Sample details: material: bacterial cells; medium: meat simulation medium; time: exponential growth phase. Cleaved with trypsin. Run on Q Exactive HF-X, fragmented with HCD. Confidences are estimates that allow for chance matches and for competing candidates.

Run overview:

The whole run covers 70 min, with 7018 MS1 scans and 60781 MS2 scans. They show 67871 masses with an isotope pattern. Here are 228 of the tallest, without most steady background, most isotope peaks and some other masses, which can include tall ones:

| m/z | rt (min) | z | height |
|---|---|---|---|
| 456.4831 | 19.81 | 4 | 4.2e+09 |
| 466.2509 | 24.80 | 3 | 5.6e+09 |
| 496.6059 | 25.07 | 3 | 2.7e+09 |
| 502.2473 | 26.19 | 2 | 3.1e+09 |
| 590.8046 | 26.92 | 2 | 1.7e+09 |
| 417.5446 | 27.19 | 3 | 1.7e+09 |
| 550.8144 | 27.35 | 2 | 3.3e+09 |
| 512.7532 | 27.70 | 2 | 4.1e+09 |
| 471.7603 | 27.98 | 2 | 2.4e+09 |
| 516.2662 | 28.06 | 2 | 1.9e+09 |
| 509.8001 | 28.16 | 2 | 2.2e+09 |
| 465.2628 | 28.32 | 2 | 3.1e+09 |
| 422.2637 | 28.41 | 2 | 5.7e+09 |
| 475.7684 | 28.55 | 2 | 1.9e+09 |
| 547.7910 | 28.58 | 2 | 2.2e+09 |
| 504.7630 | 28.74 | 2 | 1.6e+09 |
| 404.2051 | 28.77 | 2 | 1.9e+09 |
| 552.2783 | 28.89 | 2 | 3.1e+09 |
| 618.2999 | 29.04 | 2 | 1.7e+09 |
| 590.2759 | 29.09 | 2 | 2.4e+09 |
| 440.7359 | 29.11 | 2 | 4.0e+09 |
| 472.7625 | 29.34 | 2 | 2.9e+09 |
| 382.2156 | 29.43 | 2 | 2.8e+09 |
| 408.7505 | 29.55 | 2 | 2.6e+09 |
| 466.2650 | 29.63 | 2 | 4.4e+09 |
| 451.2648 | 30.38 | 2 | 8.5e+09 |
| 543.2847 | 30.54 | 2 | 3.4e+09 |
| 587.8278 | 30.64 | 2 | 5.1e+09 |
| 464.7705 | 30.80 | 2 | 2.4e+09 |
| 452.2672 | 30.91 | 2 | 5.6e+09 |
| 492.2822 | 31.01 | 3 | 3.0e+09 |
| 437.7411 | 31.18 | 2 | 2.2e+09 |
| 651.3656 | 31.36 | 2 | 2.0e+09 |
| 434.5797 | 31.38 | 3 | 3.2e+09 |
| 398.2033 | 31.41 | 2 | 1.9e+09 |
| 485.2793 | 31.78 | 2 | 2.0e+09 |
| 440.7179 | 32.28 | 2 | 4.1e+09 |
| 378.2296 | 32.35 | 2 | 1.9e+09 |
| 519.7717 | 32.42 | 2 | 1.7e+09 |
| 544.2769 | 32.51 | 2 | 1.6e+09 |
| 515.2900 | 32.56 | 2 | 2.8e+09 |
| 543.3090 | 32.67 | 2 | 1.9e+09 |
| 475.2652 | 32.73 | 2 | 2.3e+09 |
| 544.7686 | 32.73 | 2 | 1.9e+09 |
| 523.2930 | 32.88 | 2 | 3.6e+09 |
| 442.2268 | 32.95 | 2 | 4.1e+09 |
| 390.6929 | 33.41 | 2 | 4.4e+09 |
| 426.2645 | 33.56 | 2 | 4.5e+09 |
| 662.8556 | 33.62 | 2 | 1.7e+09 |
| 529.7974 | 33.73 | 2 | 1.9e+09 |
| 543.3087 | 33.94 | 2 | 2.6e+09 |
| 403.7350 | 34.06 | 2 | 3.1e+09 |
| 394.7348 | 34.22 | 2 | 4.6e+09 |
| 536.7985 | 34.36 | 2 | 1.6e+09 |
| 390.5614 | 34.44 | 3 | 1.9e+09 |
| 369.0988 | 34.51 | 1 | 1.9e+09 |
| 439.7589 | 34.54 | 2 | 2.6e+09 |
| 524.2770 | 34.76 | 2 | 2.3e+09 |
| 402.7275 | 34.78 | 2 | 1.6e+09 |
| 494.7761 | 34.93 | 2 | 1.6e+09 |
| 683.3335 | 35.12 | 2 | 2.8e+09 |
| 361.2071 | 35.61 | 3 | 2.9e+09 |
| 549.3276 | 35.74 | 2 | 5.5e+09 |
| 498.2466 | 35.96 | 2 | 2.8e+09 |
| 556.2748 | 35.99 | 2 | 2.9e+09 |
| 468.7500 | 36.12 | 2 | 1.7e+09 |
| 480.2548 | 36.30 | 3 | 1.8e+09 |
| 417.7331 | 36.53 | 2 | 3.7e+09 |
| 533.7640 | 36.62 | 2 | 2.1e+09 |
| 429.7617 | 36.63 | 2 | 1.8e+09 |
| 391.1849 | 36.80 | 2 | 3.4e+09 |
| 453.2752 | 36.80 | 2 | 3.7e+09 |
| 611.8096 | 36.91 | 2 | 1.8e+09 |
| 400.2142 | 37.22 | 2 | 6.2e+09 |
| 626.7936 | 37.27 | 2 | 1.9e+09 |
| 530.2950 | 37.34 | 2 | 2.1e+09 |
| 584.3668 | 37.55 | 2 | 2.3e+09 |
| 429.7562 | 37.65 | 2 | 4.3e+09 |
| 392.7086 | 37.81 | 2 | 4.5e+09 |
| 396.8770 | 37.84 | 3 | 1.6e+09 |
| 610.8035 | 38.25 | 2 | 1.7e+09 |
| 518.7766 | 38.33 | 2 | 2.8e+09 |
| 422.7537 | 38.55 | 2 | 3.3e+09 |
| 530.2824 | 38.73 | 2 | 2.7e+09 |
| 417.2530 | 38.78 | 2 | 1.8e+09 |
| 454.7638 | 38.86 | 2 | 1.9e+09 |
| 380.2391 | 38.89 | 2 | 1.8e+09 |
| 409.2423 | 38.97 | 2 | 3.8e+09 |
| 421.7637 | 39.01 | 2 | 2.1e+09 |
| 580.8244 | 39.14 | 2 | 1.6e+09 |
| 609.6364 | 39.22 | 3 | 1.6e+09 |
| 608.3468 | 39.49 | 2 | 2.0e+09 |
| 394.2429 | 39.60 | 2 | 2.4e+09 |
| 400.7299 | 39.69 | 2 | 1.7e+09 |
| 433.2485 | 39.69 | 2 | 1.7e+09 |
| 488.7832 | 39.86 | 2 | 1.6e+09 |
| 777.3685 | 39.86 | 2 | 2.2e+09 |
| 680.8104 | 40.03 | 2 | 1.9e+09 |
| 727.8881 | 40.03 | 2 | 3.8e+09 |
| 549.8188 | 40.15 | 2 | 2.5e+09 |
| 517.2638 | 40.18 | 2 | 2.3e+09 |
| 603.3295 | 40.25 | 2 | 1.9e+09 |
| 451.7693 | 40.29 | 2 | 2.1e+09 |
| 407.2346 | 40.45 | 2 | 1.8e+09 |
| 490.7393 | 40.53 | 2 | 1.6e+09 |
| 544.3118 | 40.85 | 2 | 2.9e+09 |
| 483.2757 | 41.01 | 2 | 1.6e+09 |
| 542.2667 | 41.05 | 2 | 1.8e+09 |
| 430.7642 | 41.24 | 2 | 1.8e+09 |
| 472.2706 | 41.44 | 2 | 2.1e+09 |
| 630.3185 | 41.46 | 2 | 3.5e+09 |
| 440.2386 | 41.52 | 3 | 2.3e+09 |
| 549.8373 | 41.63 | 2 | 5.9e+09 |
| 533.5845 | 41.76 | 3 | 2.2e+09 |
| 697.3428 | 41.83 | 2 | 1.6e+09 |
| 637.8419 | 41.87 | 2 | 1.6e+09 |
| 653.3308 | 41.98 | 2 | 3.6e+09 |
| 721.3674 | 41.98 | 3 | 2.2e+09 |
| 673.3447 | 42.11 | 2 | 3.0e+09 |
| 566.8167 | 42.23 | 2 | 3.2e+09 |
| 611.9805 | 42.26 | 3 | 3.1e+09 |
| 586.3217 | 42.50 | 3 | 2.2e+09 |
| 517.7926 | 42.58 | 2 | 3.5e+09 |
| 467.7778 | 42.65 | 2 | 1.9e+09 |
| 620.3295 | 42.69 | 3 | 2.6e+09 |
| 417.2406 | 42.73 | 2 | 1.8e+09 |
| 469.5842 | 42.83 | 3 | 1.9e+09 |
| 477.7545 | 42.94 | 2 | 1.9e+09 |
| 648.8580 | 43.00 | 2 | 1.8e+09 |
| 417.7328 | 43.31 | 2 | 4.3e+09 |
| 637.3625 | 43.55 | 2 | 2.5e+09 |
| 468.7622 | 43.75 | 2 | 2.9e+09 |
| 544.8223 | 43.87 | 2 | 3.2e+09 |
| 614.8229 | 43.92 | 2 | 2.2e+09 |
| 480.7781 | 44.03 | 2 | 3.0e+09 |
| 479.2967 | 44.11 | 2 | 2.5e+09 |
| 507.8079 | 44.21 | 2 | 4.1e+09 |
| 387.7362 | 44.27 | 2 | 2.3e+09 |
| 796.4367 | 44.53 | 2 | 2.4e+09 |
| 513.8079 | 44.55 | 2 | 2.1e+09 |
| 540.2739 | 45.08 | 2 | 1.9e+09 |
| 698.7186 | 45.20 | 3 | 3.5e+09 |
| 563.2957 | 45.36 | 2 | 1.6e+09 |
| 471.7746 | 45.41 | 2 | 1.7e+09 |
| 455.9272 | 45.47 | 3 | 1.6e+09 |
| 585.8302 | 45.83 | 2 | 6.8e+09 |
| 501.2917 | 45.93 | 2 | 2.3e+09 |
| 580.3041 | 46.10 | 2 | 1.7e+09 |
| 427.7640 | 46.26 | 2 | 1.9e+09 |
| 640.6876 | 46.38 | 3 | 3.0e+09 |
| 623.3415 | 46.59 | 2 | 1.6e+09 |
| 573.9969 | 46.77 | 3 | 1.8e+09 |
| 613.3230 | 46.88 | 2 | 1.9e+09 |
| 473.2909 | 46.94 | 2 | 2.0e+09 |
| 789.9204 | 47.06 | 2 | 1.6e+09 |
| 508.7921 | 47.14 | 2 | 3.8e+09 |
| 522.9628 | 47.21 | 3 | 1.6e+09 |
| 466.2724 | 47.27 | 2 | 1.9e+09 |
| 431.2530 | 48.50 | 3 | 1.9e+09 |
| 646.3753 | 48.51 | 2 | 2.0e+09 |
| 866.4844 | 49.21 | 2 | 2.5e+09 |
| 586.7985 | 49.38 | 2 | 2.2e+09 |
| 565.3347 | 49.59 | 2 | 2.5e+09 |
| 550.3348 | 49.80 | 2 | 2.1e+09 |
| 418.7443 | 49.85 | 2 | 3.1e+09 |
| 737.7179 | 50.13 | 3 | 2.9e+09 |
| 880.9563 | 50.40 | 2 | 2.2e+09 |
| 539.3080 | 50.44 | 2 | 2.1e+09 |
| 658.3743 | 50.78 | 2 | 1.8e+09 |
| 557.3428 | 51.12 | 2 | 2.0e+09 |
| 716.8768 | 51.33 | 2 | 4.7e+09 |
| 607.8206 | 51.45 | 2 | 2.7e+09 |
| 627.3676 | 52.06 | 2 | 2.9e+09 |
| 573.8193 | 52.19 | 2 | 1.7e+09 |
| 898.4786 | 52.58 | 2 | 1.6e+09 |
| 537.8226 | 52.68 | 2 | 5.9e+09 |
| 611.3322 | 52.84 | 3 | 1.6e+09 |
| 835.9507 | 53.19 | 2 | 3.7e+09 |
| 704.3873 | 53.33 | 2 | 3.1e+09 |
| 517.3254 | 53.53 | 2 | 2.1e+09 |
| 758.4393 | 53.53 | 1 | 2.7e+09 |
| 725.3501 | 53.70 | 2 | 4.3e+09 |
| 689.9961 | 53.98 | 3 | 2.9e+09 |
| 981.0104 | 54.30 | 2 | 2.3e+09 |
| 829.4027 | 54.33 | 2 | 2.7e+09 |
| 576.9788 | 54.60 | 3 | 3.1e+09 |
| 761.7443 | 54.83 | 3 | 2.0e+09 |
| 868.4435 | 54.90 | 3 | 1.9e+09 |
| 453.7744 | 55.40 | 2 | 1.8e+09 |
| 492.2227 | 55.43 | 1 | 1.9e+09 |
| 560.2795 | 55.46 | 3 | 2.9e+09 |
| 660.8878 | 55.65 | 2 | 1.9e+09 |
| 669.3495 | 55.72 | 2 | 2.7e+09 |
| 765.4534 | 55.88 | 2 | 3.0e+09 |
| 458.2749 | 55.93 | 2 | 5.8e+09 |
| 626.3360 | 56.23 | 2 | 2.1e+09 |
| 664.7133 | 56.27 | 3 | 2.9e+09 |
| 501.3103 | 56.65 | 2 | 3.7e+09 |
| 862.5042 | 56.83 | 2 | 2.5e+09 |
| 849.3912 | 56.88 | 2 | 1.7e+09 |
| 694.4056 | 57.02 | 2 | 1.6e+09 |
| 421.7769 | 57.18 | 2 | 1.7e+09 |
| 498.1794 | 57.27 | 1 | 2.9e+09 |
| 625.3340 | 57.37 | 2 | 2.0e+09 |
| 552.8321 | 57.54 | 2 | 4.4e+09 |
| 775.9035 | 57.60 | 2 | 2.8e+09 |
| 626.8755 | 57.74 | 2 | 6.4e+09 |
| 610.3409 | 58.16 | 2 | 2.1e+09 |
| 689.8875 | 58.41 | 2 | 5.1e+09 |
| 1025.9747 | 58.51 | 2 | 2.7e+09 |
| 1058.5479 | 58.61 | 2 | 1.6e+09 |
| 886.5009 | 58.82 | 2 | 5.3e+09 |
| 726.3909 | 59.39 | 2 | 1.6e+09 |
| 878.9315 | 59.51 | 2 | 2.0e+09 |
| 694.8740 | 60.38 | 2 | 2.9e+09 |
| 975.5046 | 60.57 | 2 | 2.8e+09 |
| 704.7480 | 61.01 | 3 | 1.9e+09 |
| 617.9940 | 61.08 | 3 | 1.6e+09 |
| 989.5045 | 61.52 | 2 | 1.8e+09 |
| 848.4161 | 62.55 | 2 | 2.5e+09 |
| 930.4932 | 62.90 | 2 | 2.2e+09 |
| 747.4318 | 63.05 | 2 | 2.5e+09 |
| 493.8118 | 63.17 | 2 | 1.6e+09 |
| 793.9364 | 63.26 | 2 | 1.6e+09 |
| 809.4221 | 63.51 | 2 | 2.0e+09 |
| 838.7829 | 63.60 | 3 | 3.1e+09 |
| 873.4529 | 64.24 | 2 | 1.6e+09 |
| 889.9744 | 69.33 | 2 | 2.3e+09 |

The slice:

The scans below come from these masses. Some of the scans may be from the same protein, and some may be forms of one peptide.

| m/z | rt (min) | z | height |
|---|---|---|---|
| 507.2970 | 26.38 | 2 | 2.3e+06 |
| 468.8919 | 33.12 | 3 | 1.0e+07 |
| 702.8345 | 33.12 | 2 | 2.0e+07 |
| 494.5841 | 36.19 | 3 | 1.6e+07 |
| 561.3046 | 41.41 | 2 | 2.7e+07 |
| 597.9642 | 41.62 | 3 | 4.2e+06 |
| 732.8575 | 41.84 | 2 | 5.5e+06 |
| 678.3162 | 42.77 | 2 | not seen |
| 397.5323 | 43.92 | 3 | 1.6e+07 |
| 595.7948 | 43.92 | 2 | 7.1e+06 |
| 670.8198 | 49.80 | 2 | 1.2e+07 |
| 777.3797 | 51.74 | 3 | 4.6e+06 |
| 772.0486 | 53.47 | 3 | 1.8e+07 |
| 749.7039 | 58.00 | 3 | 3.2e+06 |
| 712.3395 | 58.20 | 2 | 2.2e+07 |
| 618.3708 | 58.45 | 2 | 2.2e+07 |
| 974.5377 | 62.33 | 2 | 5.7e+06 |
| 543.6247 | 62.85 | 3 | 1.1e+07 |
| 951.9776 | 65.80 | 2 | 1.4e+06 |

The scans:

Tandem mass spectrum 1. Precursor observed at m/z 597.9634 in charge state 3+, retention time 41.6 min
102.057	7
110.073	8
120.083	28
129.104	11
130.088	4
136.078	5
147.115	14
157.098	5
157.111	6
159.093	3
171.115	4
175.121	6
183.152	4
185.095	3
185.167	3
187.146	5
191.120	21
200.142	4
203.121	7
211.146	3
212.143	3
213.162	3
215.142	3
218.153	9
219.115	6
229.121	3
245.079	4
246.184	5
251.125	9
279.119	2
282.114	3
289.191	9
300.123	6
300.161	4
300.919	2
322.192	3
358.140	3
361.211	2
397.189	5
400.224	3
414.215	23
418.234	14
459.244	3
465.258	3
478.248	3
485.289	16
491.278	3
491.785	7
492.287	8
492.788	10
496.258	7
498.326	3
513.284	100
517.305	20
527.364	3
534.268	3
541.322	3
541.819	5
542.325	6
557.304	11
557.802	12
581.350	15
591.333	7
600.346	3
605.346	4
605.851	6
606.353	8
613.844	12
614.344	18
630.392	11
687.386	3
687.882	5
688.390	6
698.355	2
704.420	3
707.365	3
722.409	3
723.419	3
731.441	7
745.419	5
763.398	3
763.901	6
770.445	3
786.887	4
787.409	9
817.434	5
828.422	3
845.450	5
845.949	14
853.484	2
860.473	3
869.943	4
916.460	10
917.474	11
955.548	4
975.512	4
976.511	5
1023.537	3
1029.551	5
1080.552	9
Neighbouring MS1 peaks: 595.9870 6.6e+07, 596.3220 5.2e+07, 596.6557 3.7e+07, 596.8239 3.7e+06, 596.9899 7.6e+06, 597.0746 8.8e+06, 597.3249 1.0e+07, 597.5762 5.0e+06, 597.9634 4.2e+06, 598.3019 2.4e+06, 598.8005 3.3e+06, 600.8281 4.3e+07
Suggested sequence: AFENNWIESENRPGK isolated at M+1 (likely, 65%)
Peak assignments:
147.115,y1
787.409,y7
916.460,y8
1029.551,y9
786.887,y13^2
219.115,b2
129.104,y1-H2O
130.088,y1-NH3
191.120,a2
102.057,E immonium
120.083,F immonium
159.093,W immonium

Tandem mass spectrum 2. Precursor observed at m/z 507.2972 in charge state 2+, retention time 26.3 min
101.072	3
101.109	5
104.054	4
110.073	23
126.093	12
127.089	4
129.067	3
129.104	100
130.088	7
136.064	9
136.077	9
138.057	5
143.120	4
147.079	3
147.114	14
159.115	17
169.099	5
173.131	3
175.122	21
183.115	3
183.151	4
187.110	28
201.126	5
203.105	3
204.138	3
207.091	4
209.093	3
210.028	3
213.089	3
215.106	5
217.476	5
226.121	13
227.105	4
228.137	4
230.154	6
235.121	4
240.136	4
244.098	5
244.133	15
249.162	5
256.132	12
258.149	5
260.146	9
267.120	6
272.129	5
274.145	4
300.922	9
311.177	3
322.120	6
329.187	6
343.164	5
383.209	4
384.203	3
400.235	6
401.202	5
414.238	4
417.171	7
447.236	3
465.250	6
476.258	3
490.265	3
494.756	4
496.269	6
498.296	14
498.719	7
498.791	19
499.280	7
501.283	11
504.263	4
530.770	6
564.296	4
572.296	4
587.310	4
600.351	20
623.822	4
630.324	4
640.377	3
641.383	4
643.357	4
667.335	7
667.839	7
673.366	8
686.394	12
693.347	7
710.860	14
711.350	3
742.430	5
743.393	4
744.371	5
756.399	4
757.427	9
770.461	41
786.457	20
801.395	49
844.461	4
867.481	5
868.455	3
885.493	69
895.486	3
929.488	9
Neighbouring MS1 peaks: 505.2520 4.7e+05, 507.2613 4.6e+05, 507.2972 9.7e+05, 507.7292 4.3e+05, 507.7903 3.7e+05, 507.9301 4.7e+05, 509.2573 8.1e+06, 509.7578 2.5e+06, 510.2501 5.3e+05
Suggested sequence: KN(+0.98)GIVTPQR (near certain, 99%)
Peak assignments:
175.122,y1
400.235,y3
501.283,y4
600.351,y5
770.461,y7
885.493,y8
244.133,b2
414.238,b4
383.209,y3-NH3
867.481,y8-H2O
868.455,y8-NH3
226.121,b2-H2O
227.105,b2-NH3
101.109,a1
498.296,precursor-H2O^2
498.791,precursor-NH3^2
101.072,Q immonium

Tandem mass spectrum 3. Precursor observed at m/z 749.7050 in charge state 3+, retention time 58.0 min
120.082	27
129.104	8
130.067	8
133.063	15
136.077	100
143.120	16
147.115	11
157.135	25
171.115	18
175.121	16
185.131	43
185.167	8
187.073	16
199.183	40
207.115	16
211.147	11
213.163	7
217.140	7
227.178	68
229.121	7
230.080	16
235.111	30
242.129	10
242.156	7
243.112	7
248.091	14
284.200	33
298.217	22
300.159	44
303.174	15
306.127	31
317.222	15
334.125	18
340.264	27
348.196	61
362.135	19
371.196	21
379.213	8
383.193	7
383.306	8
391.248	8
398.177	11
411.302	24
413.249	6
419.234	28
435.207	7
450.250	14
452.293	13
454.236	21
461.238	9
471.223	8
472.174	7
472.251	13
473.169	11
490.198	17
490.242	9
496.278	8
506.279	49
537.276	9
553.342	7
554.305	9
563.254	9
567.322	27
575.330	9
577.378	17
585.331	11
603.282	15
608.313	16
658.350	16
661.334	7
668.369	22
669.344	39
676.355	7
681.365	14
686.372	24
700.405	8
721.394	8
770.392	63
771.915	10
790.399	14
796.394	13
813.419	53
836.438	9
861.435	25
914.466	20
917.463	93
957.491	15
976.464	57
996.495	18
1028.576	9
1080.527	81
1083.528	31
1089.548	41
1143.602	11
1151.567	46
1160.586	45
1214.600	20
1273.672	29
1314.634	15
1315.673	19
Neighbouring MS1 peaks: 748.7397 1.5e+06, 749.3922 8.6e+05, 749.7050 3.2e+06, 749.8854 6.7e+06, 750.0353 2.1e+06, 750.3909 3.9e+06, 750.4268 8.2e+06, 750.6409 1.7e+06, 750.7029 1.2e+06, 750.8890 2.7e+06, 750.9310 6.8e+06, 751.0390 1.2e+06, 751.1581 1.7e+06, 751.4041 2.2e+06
Suggested sequence: M(+15.99)WGNAENLTADTLNHLAGFR (very likely, 90%)
Peak assignments:
175.121,y1
379.213,y3
450.250,y4
700.405,y6
1028.576,y9
1143.602,y10
658.350,y12^2
771.915,y14^2
836.438,y15^2
957.491,y18^2
334.125,b2
506.279,y9-NH3^2
306.127,a2
120.082,F immonium
Probably co-isolated: ILLALDANLQEMR, charge 2, m/z 750.42; its peaks: b2 227.178, b3 340.264, b4 411.302, y3 435.207, y5 676.355, y6 790.399, y7 861.435, y8 976.464, y9 1089.548, y10 1160.586, y11 1273.672

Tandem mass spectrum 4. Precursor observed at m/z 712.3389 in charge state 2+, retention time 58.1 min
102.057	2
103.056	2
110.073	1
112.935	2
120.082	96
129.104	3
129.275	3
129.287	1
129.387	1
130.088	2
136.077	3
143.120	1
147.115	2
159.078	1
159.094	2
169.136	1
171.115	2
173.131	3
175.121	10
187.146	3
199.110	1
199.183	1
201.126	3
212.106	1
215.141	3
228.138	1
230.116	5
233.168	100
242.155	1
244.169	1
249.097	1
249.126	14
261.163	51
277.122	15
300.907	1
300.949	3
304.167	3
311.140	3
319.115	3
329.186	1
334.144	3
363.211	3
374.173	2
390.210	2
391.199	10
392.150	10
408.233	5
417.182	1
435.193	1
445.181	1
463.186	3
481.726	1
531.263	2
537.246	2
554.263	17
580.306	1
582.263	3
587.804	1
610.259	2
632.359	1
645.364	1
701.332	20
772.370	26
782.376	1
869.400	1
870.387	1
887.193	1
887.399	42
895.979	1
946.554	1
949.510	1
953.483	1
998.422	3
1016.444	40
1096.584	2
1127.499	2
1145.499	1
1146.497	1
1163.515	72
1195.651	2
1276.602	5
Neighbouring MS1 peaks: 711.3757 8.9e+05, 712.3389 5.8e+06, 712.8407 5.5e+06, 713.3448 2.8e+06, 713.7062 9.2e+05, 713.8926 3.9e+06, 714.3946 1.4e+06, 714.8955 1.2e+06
Suggested sequence: FLFEDAFYSER (near certain, 99%)
Peak assignments:
175.121,y1
304.167,y2
391.199,y3
554.263,y4
701.332,y5
772.370,y6
887.399,y7
1016.444,y8
1163.515,y9
582.263,y9^2
1276.602,y10
261.163,b2
408.233,b3
374.173,y3-NH3
435.193,y7-H2O^2
1145.499,y9-H2O
1146.497,y9-NH3
233.168,a2
249.126,internal FE-CO
277.122,internal FE
334.144,internal DAF
390.210,internal LFE
392.150,internal FED
463.186,internal FEDA
102.057,E immonium
120.082,F immonium
136.077,Y immonium

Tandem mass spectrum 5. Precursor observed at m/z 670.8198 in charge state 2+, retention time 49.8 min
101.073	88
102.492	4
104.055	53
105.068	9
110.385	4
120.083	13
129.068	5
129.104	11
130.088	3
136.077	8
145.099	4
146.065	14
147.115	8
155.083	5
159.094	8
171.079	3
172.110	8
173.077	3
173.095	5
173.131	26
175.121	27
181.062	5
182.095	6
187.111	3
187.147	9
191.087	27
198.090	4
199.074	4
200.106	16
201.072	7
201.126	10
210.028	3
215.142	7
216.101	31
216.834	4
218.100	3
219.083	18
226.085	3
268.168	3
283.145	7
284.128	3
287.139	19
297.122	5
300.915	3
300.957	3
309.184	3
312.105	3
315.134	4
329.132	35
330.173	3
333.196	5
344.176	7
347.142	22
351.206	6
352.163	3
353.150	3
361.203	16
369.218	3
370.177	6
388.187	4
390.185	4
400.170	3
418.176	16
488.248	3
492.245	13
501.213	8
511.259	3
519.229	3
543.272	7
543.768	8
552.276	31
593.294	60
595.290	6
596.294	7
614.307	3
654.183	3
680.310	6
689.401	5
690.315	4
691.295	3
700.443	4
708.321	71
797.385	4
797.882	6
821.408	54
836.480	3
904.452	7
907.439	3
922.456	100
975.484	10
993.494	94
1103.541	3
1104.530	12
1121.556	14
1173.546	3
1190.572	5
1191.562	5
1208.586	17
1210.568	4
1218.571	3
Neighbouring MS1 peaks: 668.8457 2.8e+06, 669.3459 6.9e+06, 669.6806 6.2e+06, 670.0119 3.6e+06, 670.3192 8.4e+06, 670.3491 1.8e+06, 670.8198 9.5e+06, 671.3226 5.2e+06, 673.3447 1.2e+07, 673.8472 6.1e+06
Suggested sequence: MSQATLDTMWR isolated at M+1 (near certain, 99%)
Peak assignments:
175.121,y1
361.203,y2
492.245,y3
593.294,y4
708.321,y5
821.408,y6
922.456,y7
993.494,y8
1121.556,y9
1208.586,y10
219.083,b2
347.142,b3
418.176,b4
519.229,b5
344.176,y2-NH3
690.315,y5-H2O
691.295,y5-NH3
904.452,y7-H2O
975.484,y8-H2O
488.248,y8-H2O^2
1103.541,y9-H2O
1104.530,y9-NH3
552.276,y9-H2O^2
1190.572,y10-H2O
1191.562,y10-NH3
201.072,b2-H2O
329.132,b3-H2O
400.170,b4-H2O
614.307,b6-H2O
191.087,a2
390.185,a4
145.099,internal AT-CO
155.083,internal AT-H2O
172.110,internal QA-CO
173.095,internal AT
187.147,internal TL-CO
198.090,internal SQ-H2O
200.106,internal QA
215.142,internal TL
216.101,internal SQ
287.139,internal SQA
330.173,internal TLD
388.187,internal SQAT
101.073,Q immonium
104.055,M immonium
159.094,W immonium

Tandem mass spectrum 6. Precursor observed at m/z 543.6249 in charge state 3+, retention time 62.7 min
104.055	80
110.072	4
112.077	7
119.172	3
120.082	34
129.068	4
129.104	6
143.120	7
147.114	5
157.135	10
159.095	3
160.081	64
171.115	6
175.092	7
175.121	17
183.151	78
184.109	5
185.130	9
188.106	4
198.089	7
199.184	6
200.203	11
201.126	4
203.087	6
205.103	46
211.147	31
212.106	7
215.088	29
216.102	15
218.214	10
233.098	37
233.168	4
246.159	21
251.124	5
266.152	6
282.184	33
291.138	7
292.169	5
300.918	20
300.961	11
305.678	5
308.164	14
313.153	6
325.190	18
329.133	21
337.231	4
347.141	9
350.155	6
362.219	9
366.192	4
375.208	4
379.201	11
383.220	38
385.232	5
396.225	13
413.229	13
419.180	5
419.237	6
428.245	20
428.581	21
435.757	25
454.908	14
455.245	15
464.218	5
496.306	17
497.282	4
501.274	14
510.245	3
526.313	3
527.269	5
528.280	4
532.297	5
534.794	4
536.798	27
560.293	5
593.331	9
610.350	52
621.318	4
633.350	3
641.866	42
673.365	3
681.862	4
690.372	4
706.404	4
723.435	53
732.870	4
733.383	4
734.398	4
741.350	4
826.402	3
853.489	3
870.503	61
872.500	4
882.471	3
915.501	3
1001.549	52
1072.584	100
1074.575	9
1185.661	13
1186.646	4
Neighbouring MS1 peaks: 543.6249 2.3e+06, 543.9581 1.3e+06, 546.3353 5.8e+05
Suggested sequence: MTNPIAMFLNIHAR (near certain, 99%)
Peak assignments:
175.121,y1
246.159,y2
383.220,y3
496.306,y4
610.350,y5
305.678,y5^2
723.435,y6
362.219,y6^2
870.503,y7
435.757,y7^2
1001.549,y8
501.274,y8^2
1072.584,y9
536.798,y9^2
1185.661,y10
641.866,y11^2
428.245,y11^3
233.098,b2
347.141,b3
366.192,y3-NH3
706.404,y6-NH3
853.489,y7-NH3
528.280,y9-NH3^2
633.350,y11-NH3^2
690.372,y12-NH3^2
215.088,b2-H2O
329.133,b3-H2O
741.350,b7-H2O
205.103,a2
157.135,internal IA-CO
175.092,internal AM-CO
183.151,internal PI-CO
184.109,internal NP-CO
185.130,internal IA
188.106,internal TN-CO
198.089,internal TN-H2O
203.087,internal AM
211.147,internal PI
212.106,internal NP
216.102,internal TN
282.184,internal PIA
313.153,internal TNP
325.190,internal NPI
350.155,internal AMF
375.208,internal FLN
413.229,internal PIAM
560.293,internal PIAMF
104.055,M immonium
110.072,H immonium
120.082,F immonium
428.581,y11^3+i

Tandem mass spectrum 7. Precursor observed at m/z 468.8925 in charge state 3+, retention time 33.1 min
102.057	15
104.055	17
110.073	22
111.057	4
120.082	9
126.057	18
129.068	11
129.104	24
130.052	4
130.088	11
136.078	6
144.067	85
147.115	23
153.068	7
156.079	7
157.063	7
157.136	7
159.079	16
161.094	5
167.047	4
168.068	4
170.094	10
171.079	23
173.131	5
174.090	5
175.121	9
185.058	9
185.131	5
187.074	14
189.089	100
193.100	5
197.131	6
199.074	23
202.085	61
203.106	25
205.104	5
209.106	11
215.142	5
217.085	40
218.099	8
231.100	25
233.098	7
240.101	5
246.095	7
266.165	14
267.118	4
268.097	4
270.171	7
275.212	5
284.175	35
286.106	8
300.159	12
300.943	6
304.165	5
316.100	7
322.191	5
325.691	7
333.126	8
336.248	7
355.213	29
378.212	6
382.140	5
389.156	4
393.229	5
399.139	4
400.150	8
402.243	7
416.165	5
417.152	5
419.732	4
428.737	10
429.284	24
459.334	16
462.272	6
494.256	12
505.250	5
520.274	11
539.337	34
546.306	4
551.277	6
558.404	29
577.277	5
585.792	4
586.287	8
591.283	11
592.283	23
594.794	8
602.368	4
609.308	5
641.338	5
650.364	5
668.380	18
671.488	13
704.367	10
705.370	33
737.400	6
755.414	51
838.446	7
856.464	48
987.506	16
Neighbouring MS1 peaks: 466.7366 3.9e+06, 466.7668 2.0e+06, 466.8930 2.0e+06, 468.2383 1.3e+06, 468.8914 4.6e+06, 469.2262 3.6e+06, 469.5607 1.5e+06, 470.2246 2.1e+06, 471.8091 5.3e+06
Suggested sequence: DTANM(+15.99)TSEALAHK (near certain, 99%)
Peak assignments:
147.115,y1
284.175,y2
355.213,y3
539.337,y5
270.171,y5^2
668.380,y6
755.414,y7
378.212,y7^2
856.464,y8
428.737,y8^2
594.794,y11^2
217.085,b2
129.104,y1-H2O
130.088,y1-NH3
266.165,y2-H2O
650.364,y6-H2O
325.691,y6-H2O^2
737.400,y7-H2O
838.446,y8-H2O
419.732,y8-H2O^2
585.792,y11-H2O^2
586.287,y11-NH3^2
199.074,b2-H2O
189.089,a2
322.191,internal LAH
333.126,internal ANM(+15.99)
393.229,internal ALAH
102.057,E immonium
104.055,M immonium
110.073,H immonium

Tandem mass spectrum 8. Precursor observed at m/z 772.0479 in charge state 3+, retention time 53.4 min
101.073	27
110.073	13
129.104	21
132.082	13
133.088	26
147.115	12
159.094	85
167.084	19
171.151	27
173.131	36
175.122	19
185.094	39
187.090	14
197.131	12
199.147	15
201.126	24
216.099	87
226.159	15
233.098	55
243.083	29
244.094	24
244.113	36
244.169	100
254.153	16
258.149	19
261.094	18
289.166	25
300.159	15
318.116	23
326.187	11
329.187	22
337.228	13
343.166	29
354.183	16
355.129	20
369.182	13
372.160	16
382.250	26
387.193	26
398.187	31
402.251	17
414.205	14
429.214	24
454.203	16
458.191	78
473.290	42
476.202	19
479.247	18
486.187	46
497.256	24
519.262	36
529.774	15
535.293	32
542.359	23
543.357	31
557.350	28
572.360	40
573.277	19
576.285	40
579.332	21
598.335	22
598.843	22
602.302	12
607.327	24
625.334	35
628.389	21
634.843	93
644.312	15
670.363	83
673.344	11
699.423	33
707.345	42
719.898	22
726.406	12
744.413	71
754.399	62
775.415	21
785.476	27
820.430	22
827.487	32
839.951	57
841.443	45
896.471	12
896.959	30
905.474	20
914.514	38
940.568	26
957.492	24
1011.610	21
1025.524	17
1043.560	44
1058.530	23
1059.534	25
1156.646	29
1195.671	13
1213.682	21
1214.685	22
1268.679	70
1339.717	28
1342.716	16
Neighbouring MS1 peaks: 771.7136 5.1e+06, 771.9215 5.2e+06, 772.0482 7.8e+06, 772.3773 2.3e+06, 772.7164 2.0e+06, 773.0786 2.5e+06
Suggested sequence: EMGWQDQVAPLTHIGDYQPK isolated at M+1 (near certain, 99%)
Peak assignments:
147.115,y1
244.169,y2
535.293,y4
707.345,y6
820.430,y7
957.492,y8
479.247,y8^2
529.774,y9^2
1268.679,y11
634.843,y11^2
1339.717,y12
670.363,y12^2
719.898,y13^2
841.443,y15^2
905.474,y16^2
261.094,b2
318.116,b3
129.104,y1-H2O
226.159,y2-H2O
775.415,y14-NH3^2
896.471,y16-H2O^2
896.959,y16-NH3^2
243.083,b2-H2O
486.187,b4-H2O
233.098,a2
343.166,internal DQV
414.205,internal DQVA
101.073,Q immonium
110.073,H immonium
159.094,W immonium

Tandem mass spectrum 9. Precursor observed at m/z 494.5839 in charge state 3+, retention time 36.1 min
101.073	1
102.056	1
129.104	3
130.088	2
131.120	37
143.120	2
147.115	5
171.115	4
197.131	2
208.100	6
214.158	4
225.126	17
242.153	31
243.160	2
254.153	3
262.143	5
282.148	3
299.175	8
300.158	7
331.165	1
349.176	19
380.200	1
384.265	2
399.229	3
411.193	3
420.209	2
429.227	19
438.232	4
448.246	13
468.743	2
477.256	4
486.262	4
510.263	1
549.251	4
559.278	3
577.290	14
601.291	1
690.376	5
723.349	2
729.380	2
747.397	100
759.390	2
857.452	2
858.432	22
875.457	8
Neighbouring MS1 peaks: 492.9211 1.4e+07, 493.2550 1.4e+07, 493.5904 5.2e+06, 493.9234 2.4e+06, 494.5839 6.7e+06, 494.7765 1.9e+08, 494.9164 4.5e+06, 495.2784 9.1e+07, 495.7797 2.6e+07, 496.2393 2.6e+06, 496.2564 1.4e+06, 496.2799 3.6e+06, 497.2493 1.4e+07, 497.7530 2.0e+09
Suggested sequence: QSHLEQPLEMNR (very likely, 90%)
Peak assignments:
420.209,y3
549.251,y4
759.390,y6
380.200,y6^2
723.349,b6
101.073,a1
102.056,E immonium

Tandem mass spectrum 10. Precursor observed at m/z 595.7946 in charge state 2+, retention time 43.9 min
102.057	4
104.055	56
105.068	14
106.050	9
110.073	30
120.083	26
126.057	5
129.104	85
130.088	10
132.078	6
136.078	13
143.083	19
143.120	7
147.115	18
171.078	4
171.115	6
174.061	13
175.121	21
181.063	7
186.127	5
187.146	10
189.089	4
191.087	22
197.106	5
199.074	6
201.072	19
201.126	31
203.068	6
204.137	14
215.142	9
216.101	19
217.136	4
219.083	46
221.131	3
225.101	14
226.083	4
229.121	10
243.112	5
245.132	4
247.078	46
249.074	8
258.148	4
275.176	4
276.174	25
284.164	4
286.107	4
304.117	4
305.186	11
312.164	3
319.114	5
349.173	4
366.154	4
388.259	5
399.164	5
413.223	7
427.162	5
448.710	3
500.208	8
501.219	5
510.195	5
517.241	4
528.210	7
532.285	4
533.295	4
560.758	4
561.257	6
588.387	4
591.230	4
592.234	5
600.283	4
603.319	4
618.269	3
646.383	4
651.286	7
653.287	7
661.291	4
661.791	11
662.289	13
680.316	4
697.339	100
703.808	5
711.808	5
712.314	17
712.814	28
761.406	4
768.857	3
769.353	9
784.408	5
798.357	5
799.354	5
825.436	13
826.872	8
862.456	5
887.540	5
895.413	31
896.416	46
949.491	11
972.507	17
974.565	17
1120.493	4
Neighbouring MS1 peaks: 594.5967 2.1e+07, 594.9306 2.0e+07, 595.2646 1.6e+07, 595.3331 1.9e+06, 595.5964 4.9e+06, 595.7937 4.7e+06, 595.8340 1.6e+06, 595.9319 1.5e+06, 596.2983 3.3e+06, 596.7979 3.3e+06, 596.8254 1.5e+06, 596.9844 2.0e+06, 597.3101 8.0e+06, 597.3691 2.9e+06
Suggested sequence: SMFKPYFDR (near certain, 99%)
Peak assignments:
175.121,y1
600.283,y4
697.339,y5
349.173,y5^2
825.436,y6
413.223,y6^2
972.507,y7
219.083,b2
366.154,b3
680.316,y5-NH3
201.072,b2-H2O
191.087,a2
104.055,M immonium
120.083,F immonium
136.078,Y immonium

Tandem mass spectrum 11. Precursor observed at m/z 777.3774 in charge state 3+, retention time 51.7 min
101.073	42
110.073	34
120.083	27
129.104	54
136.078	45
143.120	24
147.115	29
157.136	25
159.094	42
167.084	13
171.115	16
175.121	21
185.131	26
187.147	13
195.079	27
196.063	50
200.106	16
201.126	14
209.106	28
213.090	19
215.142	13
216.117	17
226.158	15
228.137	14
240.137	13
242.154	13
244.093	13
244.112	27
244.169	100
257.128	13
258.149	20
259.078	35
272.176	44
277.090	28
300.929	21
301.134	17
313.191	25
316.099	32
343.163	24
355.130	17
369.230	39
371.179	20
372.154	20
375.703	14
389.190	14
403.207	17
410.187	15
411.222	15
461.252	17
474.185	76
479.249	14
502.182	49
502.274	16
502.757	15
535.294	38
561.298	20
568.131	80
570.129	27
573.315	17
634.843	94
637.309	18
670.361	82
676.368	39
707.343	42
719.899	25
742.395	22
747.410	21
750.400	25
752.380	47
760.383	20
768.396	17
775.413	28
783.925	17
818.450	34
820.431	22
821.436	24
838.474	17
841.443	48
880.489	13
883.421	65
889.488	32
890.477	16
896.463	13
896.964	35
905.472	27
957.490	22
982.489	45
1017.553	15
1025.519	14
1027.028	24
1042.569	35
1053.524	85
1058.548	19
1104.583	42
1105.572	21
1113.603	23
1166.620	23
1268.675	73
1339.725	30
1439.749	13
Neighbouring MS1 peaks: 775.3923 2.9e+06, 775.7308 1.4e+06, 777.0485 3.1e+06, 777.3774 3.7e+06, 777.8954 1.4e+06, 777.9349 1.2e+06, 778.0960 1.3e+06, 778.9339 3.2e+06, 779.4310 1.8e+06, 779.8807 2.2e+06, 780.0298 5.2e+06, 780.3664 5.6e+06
Suggested sequence: EM(+15.99)GWQDQVAPLTHIGDYQPK isolated at M+1 (near certain, 99%)
Peak assignments:
147.115,y1
244.169,y2
535.294,y4
707.343,y6
820.431,y7
957.490,y8
479.249,y8^2
1058.548,y9
1268.675,y11
634.843,y11^2
1339.725,y12
670.361,y12^2
719.899,y13^2
783.925,y14^2
841.443,y15^2
905.472,y16^2
1027.028,y18^2
277.090,b2
129.104,y1-H2O
226.158,y2-H2O
775.413,y14-NH3^2
896.463,y16-H2O^2
896.964,y16-NH3^2
213.090,b2-CH4SO
259.078,b2-H2O
316.099,b3-H2O
502.182,b4-H2O
343.163,internal DQV
372.154,internal QDQ
101.073,Q immonium
110.073,H immonium
136.078,Y immonium
159.094,W immonium
821.436,y7+i

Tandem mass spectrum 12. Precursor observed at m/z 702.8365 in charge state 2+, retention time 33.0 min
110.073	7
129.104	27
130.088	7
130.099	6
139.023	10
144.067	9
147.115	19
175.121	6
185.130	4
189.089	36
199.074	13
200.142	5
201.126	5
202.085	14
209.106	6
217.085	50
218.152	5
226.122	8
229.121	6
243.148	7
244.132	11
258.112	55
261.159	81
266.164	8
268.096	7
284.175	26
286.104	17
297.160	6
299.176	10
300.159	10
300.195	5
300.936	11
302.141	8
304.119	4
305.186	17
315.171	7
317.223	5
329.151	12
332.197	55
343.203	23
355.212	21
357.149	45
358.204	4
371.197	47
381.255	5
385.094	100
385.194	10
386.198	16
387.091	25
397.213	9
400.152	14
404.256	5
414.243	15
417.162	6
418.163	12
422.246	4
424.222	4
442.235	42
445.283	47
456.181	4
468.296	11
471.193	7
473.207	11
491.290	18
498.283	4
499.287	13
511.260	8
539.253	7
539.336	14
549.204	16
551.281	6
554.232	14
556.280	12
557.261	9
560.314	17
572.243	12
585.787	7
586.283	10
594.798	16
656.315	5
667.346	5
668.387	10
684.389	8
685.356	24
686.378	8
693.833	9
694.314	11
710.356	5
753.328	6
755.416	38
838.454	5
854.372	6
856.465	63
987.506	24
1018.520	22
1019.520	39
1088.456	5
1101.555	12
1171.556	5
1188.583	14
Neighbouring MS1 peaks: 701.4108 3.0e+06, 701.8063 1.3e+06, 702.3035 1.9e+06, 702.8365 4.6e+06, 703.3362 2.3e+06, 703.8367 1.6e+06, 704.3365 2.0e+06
The same neutral mass as scan 7, in a different charge state and at about the same time. The peaks in common include that scan's y1, y2, y3, y5, y6, y7, y8 and y11^2.
Suggested sequence: DTANM(+15.99)TSEALAHK (near certain, 99%)
Peak assignments:
147.115,y1
284.175,y2
355.212,y3
468.296,y4
539.336,y5
668.387,y6
755.416,y7
856.465,y8
1188.583,y11
594.798,y11^2
217.085,b2
549.204,b5
129.104,y1-H2O
130.088,y1-NH3
266.164,y2-H2O
838.454,y8-H2O
1171.556,y11-NH3
585.787,y11-H2O^2
586.283,y11-NH3^2
199.074,b2-H2O
189.089,a2
693.833,precursor-H2O^2
694.314,precursor-NH3^2
110.073,H immonium

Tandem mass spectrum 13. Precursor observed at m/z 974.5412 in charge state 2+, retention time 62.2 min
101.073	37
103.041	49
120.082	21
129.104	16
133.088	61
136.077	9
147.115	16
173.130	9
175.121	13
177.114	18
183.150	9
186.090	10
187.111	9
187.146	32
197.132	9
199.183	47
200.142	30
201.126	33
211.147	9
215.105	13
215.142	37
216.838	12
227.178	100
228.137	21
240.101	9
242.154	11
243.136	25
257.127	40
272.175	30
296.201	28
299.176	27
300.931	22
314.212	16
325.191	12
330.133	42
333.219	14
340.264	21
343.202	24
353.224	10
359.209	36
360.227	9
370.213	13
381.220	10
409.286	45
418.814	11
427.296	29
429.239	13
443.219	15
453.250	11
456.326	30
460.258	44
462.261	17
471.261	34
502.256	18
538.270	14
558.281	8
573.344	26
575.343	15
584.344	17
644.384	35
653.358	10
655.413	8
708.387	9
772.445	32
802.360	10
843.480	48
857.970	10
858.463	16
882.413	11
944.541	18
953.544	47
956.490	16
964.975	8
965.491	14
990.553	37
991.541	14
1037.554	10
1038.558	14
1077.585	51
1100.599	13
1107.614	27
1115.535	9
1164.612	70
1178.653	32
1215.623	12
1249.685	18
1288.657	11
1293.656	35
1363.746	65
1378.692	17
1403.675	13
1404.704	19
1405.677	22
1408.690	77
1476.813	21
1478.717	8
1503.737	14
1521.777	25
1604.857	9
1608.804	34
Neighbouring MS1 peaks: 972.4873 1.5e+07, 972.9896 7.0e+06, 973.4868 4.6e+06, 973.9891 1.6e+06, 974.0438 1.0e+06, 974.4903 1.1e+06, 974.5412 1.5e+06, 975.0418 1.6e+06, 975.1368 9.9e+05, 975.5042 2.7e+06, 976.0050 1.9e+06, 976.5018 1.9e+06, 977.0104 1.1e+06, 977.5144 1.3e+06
Suggested sequence: LLLSLDESSFAQALTSPR (very likely, 90%)
Peak assignments:
175.121,y1
272.175,y2
359.209,y3
460.258,y4
573.344,y5
644.384,y6
772.445,y7
843.480,y8
990.553,y9
1077.585,y10
1164.612,y11
1293.656,y12
1408.690,y13
1521.777,y14
1608.804,y15
227.178,b2
340.264,b3
427.296,b4
655.413,b6
409.286,b4-H2O
199.183,a2
296.201,internal LLS-H2O
314.212,internal LLS
429.239,internal LSLD
101.073,Q immonium
120.082,F immonium

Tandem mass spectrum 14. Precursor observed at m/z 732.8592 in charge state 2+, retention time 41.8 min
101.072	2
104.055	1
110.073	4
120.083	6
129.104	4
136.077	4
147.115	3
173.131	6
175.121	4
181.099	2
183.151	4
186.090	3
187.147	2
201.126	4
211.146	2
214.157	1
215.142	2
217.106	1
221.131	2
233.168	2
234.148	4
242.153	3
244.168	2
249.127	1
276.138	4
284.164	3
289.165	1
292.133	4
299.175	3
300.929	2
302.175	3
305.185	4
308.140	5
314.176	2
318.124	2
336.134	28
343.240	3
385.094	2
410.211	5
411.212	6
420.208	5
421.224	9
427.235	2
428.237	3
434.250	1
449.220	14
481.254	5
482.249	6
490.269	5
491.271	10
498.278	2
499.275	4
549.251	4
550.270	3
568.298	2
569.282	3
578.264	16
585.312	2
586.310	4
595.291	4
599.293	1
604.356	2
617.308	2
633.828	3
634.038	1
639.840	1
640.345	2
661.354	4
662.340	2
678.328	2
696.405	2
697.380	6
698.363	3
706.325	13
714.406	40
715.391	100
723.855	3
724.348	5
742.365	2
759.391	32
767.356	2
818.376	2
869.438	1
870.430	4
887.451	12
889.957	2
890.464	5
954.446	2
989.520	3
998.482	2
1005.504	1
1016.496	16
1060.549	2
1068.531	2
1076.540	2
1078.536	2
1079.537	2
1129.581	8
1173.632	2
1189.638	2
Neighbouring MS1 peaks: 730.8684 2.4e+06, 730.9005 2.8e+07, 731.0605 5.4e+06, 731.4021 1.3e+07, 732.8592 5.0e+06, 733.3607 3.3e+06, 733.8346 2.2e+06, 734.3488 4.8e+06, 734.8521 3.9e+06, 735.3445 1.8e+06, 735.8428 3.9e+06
Against scan 9, the neutral mass is about 17.03 Da lighter. Shared peaks include scan 9's y3, y4 and y6. Moved by the same mass: that scan's b6 to 706.325.
Suggested sequence: (-17.03)-QSHLEQPLEMNR (near certain, 99%)
Peak assignments:
175.121,y1
289.165,y2
420.208,y3
549.251,y4
662.340,y5
759.391,y6
887.451,y7
1016.496,y8
1129.581,y9
633.828,y10^2
336.134,b3
449.220,b4
578.264,b5
706.325,b6
742.365,y6-NH3
869.438,y7-H2O
870.430,y7-NH3
998.482,y8-H2O
318.124,b3-H2O
308.140,a3
421.224,a4
550.270,a5
678.328,a6
723.855,precursor-H2O^2
724.348,precursor-NH3^2
101.072,Q immonium
104.055,M immonium
110.073,H immonium

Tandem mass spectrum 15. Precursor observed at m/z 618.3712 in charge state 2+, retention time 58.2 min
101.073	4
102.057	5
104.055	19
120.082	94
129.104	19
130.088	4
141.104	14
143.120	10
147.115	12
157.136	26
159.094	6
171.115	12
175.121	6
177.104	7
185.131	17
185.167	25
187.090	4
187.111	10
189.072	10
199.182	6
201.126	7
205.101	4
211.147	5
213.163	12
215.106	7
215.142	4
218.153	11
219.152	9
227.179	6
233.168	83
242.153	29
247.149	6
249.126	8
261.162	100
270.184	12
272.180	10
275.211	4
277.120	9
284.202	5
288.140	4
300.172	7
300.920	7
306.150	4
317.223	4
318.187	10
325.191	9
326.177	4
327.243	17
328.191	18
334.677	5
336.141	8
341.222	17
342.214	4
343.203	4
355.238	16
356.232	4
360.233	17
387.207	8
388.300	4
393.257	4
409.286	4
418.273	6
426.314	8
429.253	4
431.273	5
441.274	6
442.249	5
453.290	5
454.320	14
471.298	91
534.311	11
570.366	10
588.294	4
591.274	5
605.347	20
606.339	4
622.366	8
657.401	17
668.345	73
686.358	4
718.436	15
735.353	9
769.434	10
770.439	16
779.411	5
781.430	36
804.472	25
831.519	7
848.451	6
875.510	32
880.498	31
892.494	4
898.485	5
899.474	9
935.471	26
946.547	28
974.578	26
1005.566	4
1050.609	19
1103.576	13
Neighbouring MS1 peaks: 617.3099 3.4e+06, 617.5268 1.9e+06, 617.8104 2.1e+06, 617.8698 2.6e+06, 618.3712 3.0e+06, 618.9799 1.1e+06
Suggested sequence: LFVAFSVPLNK isolated at M+1 (near certain, 99%)
Peak assignments:
147.115,y1
471.298,y4
570.366,y5
657.401,y6
804.472,y7
875.510,y8
261.162,b2
360.233,b3
431.273,b4
974.578,b9
129.104,y1-H2O
130.088,y1-NH3
356.232,y3-H2O
453.290,y4-H2O
429.253,y8-H2O^2
233.168,a2
288.140,internal AFS-H2O
306.150,internal AFS
318.187,internal FVA
325.191,internal PLN
120.082,F immonium

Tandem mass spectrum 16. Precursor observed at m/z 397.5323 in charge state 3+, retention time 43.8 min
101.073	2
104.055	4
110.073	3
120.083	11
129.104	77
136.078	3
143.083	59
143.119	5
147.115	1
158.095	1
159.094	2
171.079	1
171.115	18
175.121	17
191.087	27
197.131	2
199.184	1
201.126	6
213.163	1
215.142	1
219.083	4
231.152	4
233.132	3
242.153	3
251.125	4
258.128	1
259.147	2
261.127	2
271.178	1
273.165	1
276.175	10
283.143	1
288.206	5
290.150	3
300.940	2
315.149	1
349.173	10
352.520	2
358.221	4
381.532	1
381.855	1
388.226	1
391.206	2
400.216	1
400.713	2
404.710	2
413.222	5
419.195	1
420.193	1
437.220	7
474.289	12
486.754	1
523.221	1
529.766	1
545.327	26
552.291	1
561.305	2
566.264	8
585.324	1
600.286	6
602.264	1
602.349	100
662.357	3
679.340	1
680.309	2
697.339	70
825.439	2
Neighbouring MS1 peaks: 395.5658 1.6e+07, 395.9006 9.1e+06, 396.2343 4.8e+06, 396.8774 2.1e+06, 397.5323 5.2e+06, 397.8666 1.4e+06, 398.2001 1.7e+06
The same neutral mass as scan 10, at another charge and at about the same time. Recurring here: that scan's b2, y1, y4, y5, y5^2, y6 and y6^2.
Suggested sequence: SMFKPYFDR (near certain, 99%)
Peak assignments:
175.121,y1
290.150,y2
437.220,y3
600.286,y4
697.339,y5
349.173,y5^2
825.439,y6
413.222,y6^2
486.754,y7^2
219.083,b2
158.095,y1-NH3
420.193,y3-NH3
680.309,y5-NH3
404.710,y6-NH3^2
191.087,a2
104.055,M immonium
120.083,F immonium
136.078,Y immonium

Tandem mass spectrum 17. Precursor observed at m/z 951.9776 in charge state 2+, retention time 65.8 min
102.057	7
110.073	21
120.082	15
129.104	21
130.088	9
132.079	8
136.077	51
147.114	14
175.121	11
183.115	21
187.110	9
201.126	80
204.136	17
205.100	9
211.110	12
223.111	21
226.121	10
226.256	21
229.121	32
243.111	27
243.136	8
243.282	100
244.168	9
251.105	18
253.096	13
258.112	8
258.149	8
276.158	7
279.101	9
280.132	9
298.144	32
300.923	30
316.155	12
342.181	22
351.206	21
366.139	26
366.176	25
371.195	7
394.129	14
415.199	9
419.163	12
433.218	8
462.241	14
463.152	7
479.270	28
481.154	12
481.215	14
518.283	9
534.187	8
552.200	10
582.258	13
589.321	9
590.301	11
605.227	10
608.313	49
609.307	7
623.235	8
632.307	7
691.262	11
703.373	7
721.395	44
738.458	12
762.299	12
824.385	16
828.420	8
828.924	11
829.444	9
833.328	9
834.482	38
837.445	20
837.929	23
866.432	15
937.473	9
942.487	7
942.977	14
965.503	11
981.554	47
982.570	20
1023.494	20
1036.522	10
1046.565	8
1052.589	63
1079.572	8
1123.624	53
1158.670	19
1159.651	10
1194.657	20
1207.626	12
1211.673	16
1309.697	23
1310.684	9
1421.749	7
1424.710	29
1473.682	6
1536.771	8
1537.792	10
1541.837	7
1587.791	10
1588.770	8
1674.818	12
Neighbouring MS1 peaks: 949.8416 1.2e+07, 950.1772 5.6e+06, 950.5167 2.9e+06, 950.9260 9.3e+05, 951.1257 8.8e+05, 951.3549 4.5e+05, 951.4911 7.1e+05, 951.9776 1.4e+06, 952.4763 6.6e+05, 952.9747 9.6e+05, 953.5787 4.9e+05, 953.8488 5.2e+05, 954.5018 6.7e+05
Suggested sequence: EVSYDDAAAFIIEQFGK (very likely, 90%)
Peak assignments:
147.114,y1
204.136,y2
351.206,y3
479.270,y4
608.313,y5
721.395,y6
834.482,y7
981.554,y8
1052.589,y9
1123.624,y10
1194.657,y11
1309.697,y12
1424.710,y13
1587.791,y14
1674.818,y15
229.121,b2
316.155,b3
129.104,y1-H2O
130.088,y1-NH3
187.110,y2-NH3
462.241,y4-NH3
590.301,y5-H2O
518.283,y9-NH3^2
589.321,y11-NH3^2
211.110,b2-H2O
298.144,b3-H2O
691.262,b6-H2O
762.299,b7-H2O
102.057,a1
201.126,a2
942.977,precursor-H2O^2
205.100,internal FG
223.111,internal SY-CO
243.136,internal IE
251.105,internal SY
258.112,internal EQ
279.101,internal YD
371.195,internal IEQ
394.129,internal YDD
120.082,F immonium
136.077,Y immonium
Probably co-isolated: DIHDTLEIVYNALEEK, charge 2, m/z 951.49; its peaks: y2 276.158, b5 582.258, y6 703.373, b7 824.385, y7 866.432, b8 937.473, y8 965.503, y10 1207.626

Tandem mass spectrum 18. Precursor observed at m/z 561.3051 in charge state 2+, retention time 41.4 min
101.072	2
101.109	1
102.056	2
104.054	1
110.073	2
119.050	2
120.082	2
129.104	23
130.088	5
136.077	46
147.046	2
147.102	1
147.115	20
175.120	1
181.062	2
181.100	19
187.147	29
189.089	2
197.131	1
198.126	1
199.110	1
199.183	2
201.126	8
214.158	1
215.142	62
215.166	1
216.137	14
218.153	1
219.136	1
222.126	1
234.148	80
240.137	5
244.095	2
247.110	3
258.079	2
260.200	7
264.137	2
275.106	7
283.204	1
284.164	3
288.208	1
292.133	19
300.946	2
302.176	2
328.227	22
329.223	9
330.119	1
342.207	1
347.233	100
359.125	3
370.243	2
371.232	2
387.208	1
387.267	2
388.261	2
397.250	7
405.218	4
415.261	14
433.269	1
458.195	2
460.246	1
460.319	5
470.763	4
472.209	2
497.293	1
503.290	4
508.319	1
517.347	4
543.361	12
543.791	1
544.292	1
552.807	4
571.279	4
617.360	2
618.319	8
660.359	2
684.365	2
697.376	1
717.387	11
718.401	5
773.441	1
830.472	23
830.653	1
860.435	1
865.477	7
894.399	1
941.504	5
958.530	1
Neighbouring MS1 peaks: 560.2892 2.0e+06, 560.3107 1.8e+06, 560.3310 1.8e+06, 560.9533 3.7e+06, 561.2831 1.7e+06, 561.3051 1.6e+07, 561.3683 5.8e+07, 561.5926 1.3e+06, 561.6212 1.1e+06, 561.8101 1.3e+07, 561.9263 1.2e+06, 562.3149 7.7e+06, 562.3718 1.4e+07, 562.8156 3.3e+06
Suggested sequence: YQLVDDQIK (near certain, 99%)
Peak assignments:
147.115,y1
260.200,y2
388.261,y3
503.290,y4
618.319,y5
717.387,y6
830.472,y7
958.530,y8
292.133,b2
405.218,b3
129.104,y1-H2O
130.088,y1-NH3
371.232,y3-NH3
941.504,y8-NH3
470.763,y8-H2O^2
275.106,b2-NH3
387.208,b3-H2O
264.137,a2
359.125,internal DDQ
458.195,internal VDDQ
472.209,internal DDQI
101.072,Q immonium
101.109,K immonium
136.077,Y immonium

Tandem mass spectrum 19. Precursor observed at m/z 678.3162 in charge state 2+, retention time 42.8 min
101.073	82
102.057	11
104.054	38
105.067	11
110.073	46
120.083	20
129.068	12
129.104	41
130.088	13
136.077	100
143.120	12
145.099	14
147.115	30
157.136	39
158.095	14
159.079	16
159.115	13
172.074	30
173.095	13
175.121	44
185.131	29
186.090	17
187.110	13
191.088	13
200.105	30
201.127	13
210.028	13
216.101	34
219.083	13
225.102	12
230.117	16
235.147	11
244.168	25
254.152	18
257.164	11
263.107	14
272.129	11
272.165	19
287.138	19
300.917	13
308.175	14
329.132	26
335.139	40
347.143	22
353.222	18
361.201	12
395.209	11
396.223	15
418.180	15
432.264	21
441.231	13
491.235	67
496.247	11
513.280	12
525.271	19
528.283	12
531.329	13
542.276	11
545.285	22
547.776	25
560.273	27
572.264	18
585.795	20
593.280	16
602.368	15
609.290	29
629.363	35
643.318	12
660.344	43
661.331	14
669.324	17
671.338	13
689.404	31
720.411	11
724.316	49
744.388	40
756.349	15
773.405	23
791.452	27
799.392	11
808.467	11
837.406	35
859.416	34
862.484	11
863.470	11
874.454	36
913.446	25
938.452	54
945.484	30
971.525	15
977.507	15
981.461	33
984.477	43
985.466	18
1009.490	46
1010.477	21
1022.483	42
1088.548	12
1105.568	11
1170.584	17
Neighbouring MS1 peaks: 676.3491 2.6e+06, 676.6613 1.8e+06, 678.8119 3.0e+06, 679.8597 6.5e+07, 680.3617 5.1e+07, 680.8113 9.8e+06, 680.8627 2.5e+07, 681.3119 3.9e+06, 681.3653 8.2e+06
Suggested sequence: MSQATLDTM(+15.99)WR (near certain, 99%)
Peak assignments:
175.121,y1
361.201,y2
609.290,y4
724.316,y5
837.406,y6
938.452,y7
1009.490,y8
219.083,b2
347.143,b3
418.180,b4
158.095,y1-NH3
773.405,y6-CH4SO
874.454,y7-CH4SO
496.247,y8-H2O^2
560.273,y9-H2O^2
329.132,b3-H2O
191.088,a2
101.073,Q immonium
104.054,M immonium

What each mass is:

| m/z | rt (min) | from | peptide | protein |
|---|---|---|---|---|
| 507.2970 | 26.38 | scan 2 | KN(+0.98)GIVTPQR | M3 family oligoendopeptidase (A0AB35FXK4) |
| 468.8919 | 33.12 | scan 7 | DTANM(+15.99)TSEALAHK | M3 family oligoendopeptidase (A0AB35FXK4) |
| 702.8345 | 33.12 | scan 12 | DTANM(+15.99)TSEALAHK | M3 family oligoendopeptidase (A0AB35FXK4) |
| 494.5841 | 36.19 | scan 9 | QSHLEQPLEMNR | M3 family oligoendopeptidase (A0AB35FXK4) |
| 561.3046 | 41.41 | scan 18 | YQLVDDQIK | M3 family oligoendopeptidase (A0AB35FXK4) |
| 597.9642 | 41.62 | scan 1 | AFENNWIESENRPGK isolated at M+1 (uncertain) | M3 family oligoendopeptidase (A0AB35FXK4), if the peptide is right |
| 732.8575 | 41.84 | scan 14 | (-17.03)-QSHLEQPLEMNR | M3 family oligoendopeptidase (A0AB35FXK4) |
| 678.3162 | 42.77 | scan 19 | MSQATLDTM(+15.99)WR | M3 family oligoendopeptidase (A0AB35FXK4) |
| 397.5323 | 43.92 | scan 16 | SMFKPYFDR | M3 family oligoendopeptidase (A0AB35FXK4) |
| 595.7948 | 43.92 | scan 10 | SMFKPYFDR | M3 family oligoendopeptidase (A0AB35FXK4) |
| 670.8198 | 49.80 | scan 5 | MSQATLDTMWR isolated at M+1 | M3 family oligoendopeptidase (A0AB35FXK4) |
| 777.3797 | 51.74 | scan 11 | EM(+15.99)GWQDQVAPLTHIGDYQPK isolated at M+1 | M3 family oligoendopeptidase (A0AB35FXK4) |
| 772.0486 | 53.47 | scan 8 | EMGWQDQVAPLTHIGDYQPK isolated at M+1 | M3 family oligoendopeptidase (A0AB35FXK4) |
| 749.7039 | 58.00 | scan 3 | M(+15.99)WGNAENLTADTLNHLAGFR | M3 family oligoendopeptidase (A0AB35FXK4) |
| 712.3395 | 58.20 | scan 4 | FLFEDAFYSER | M3 family oligoendopeptidase (A0AB35FXK4) |
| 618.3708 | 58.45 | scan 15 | LFVAFSVPLNK isolated at M+1 | M3 family oligoendopeptidase (A0AB35FXK4) |
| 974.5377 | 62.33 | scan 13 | LLLSLDESSFAQALTSPR | a variant or close relative of M3 family oligoendopeptidase (A0AB35FXK4) |
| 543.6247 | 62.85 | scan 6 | MTNPIAMFLNIHAR | M3 family oligoendopeptidase (A0AB35FXK4) |
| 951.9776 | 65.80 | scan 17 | EVSYDDAAAFIIEQFGK | M3 family oligoendopeptidase (A0AB35FXK4) |

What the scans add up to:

- Scans 2, 3, 4, 5, 6, 7, 8, 9, 10, 11, 12, 13, 14, 15, 16, 17, 18 and 19: 13 peptides of M3 family oligoendopeptidase (KII88_02230, A0AB35FXK4) or of its close relatives. Scan 1 may belong here too.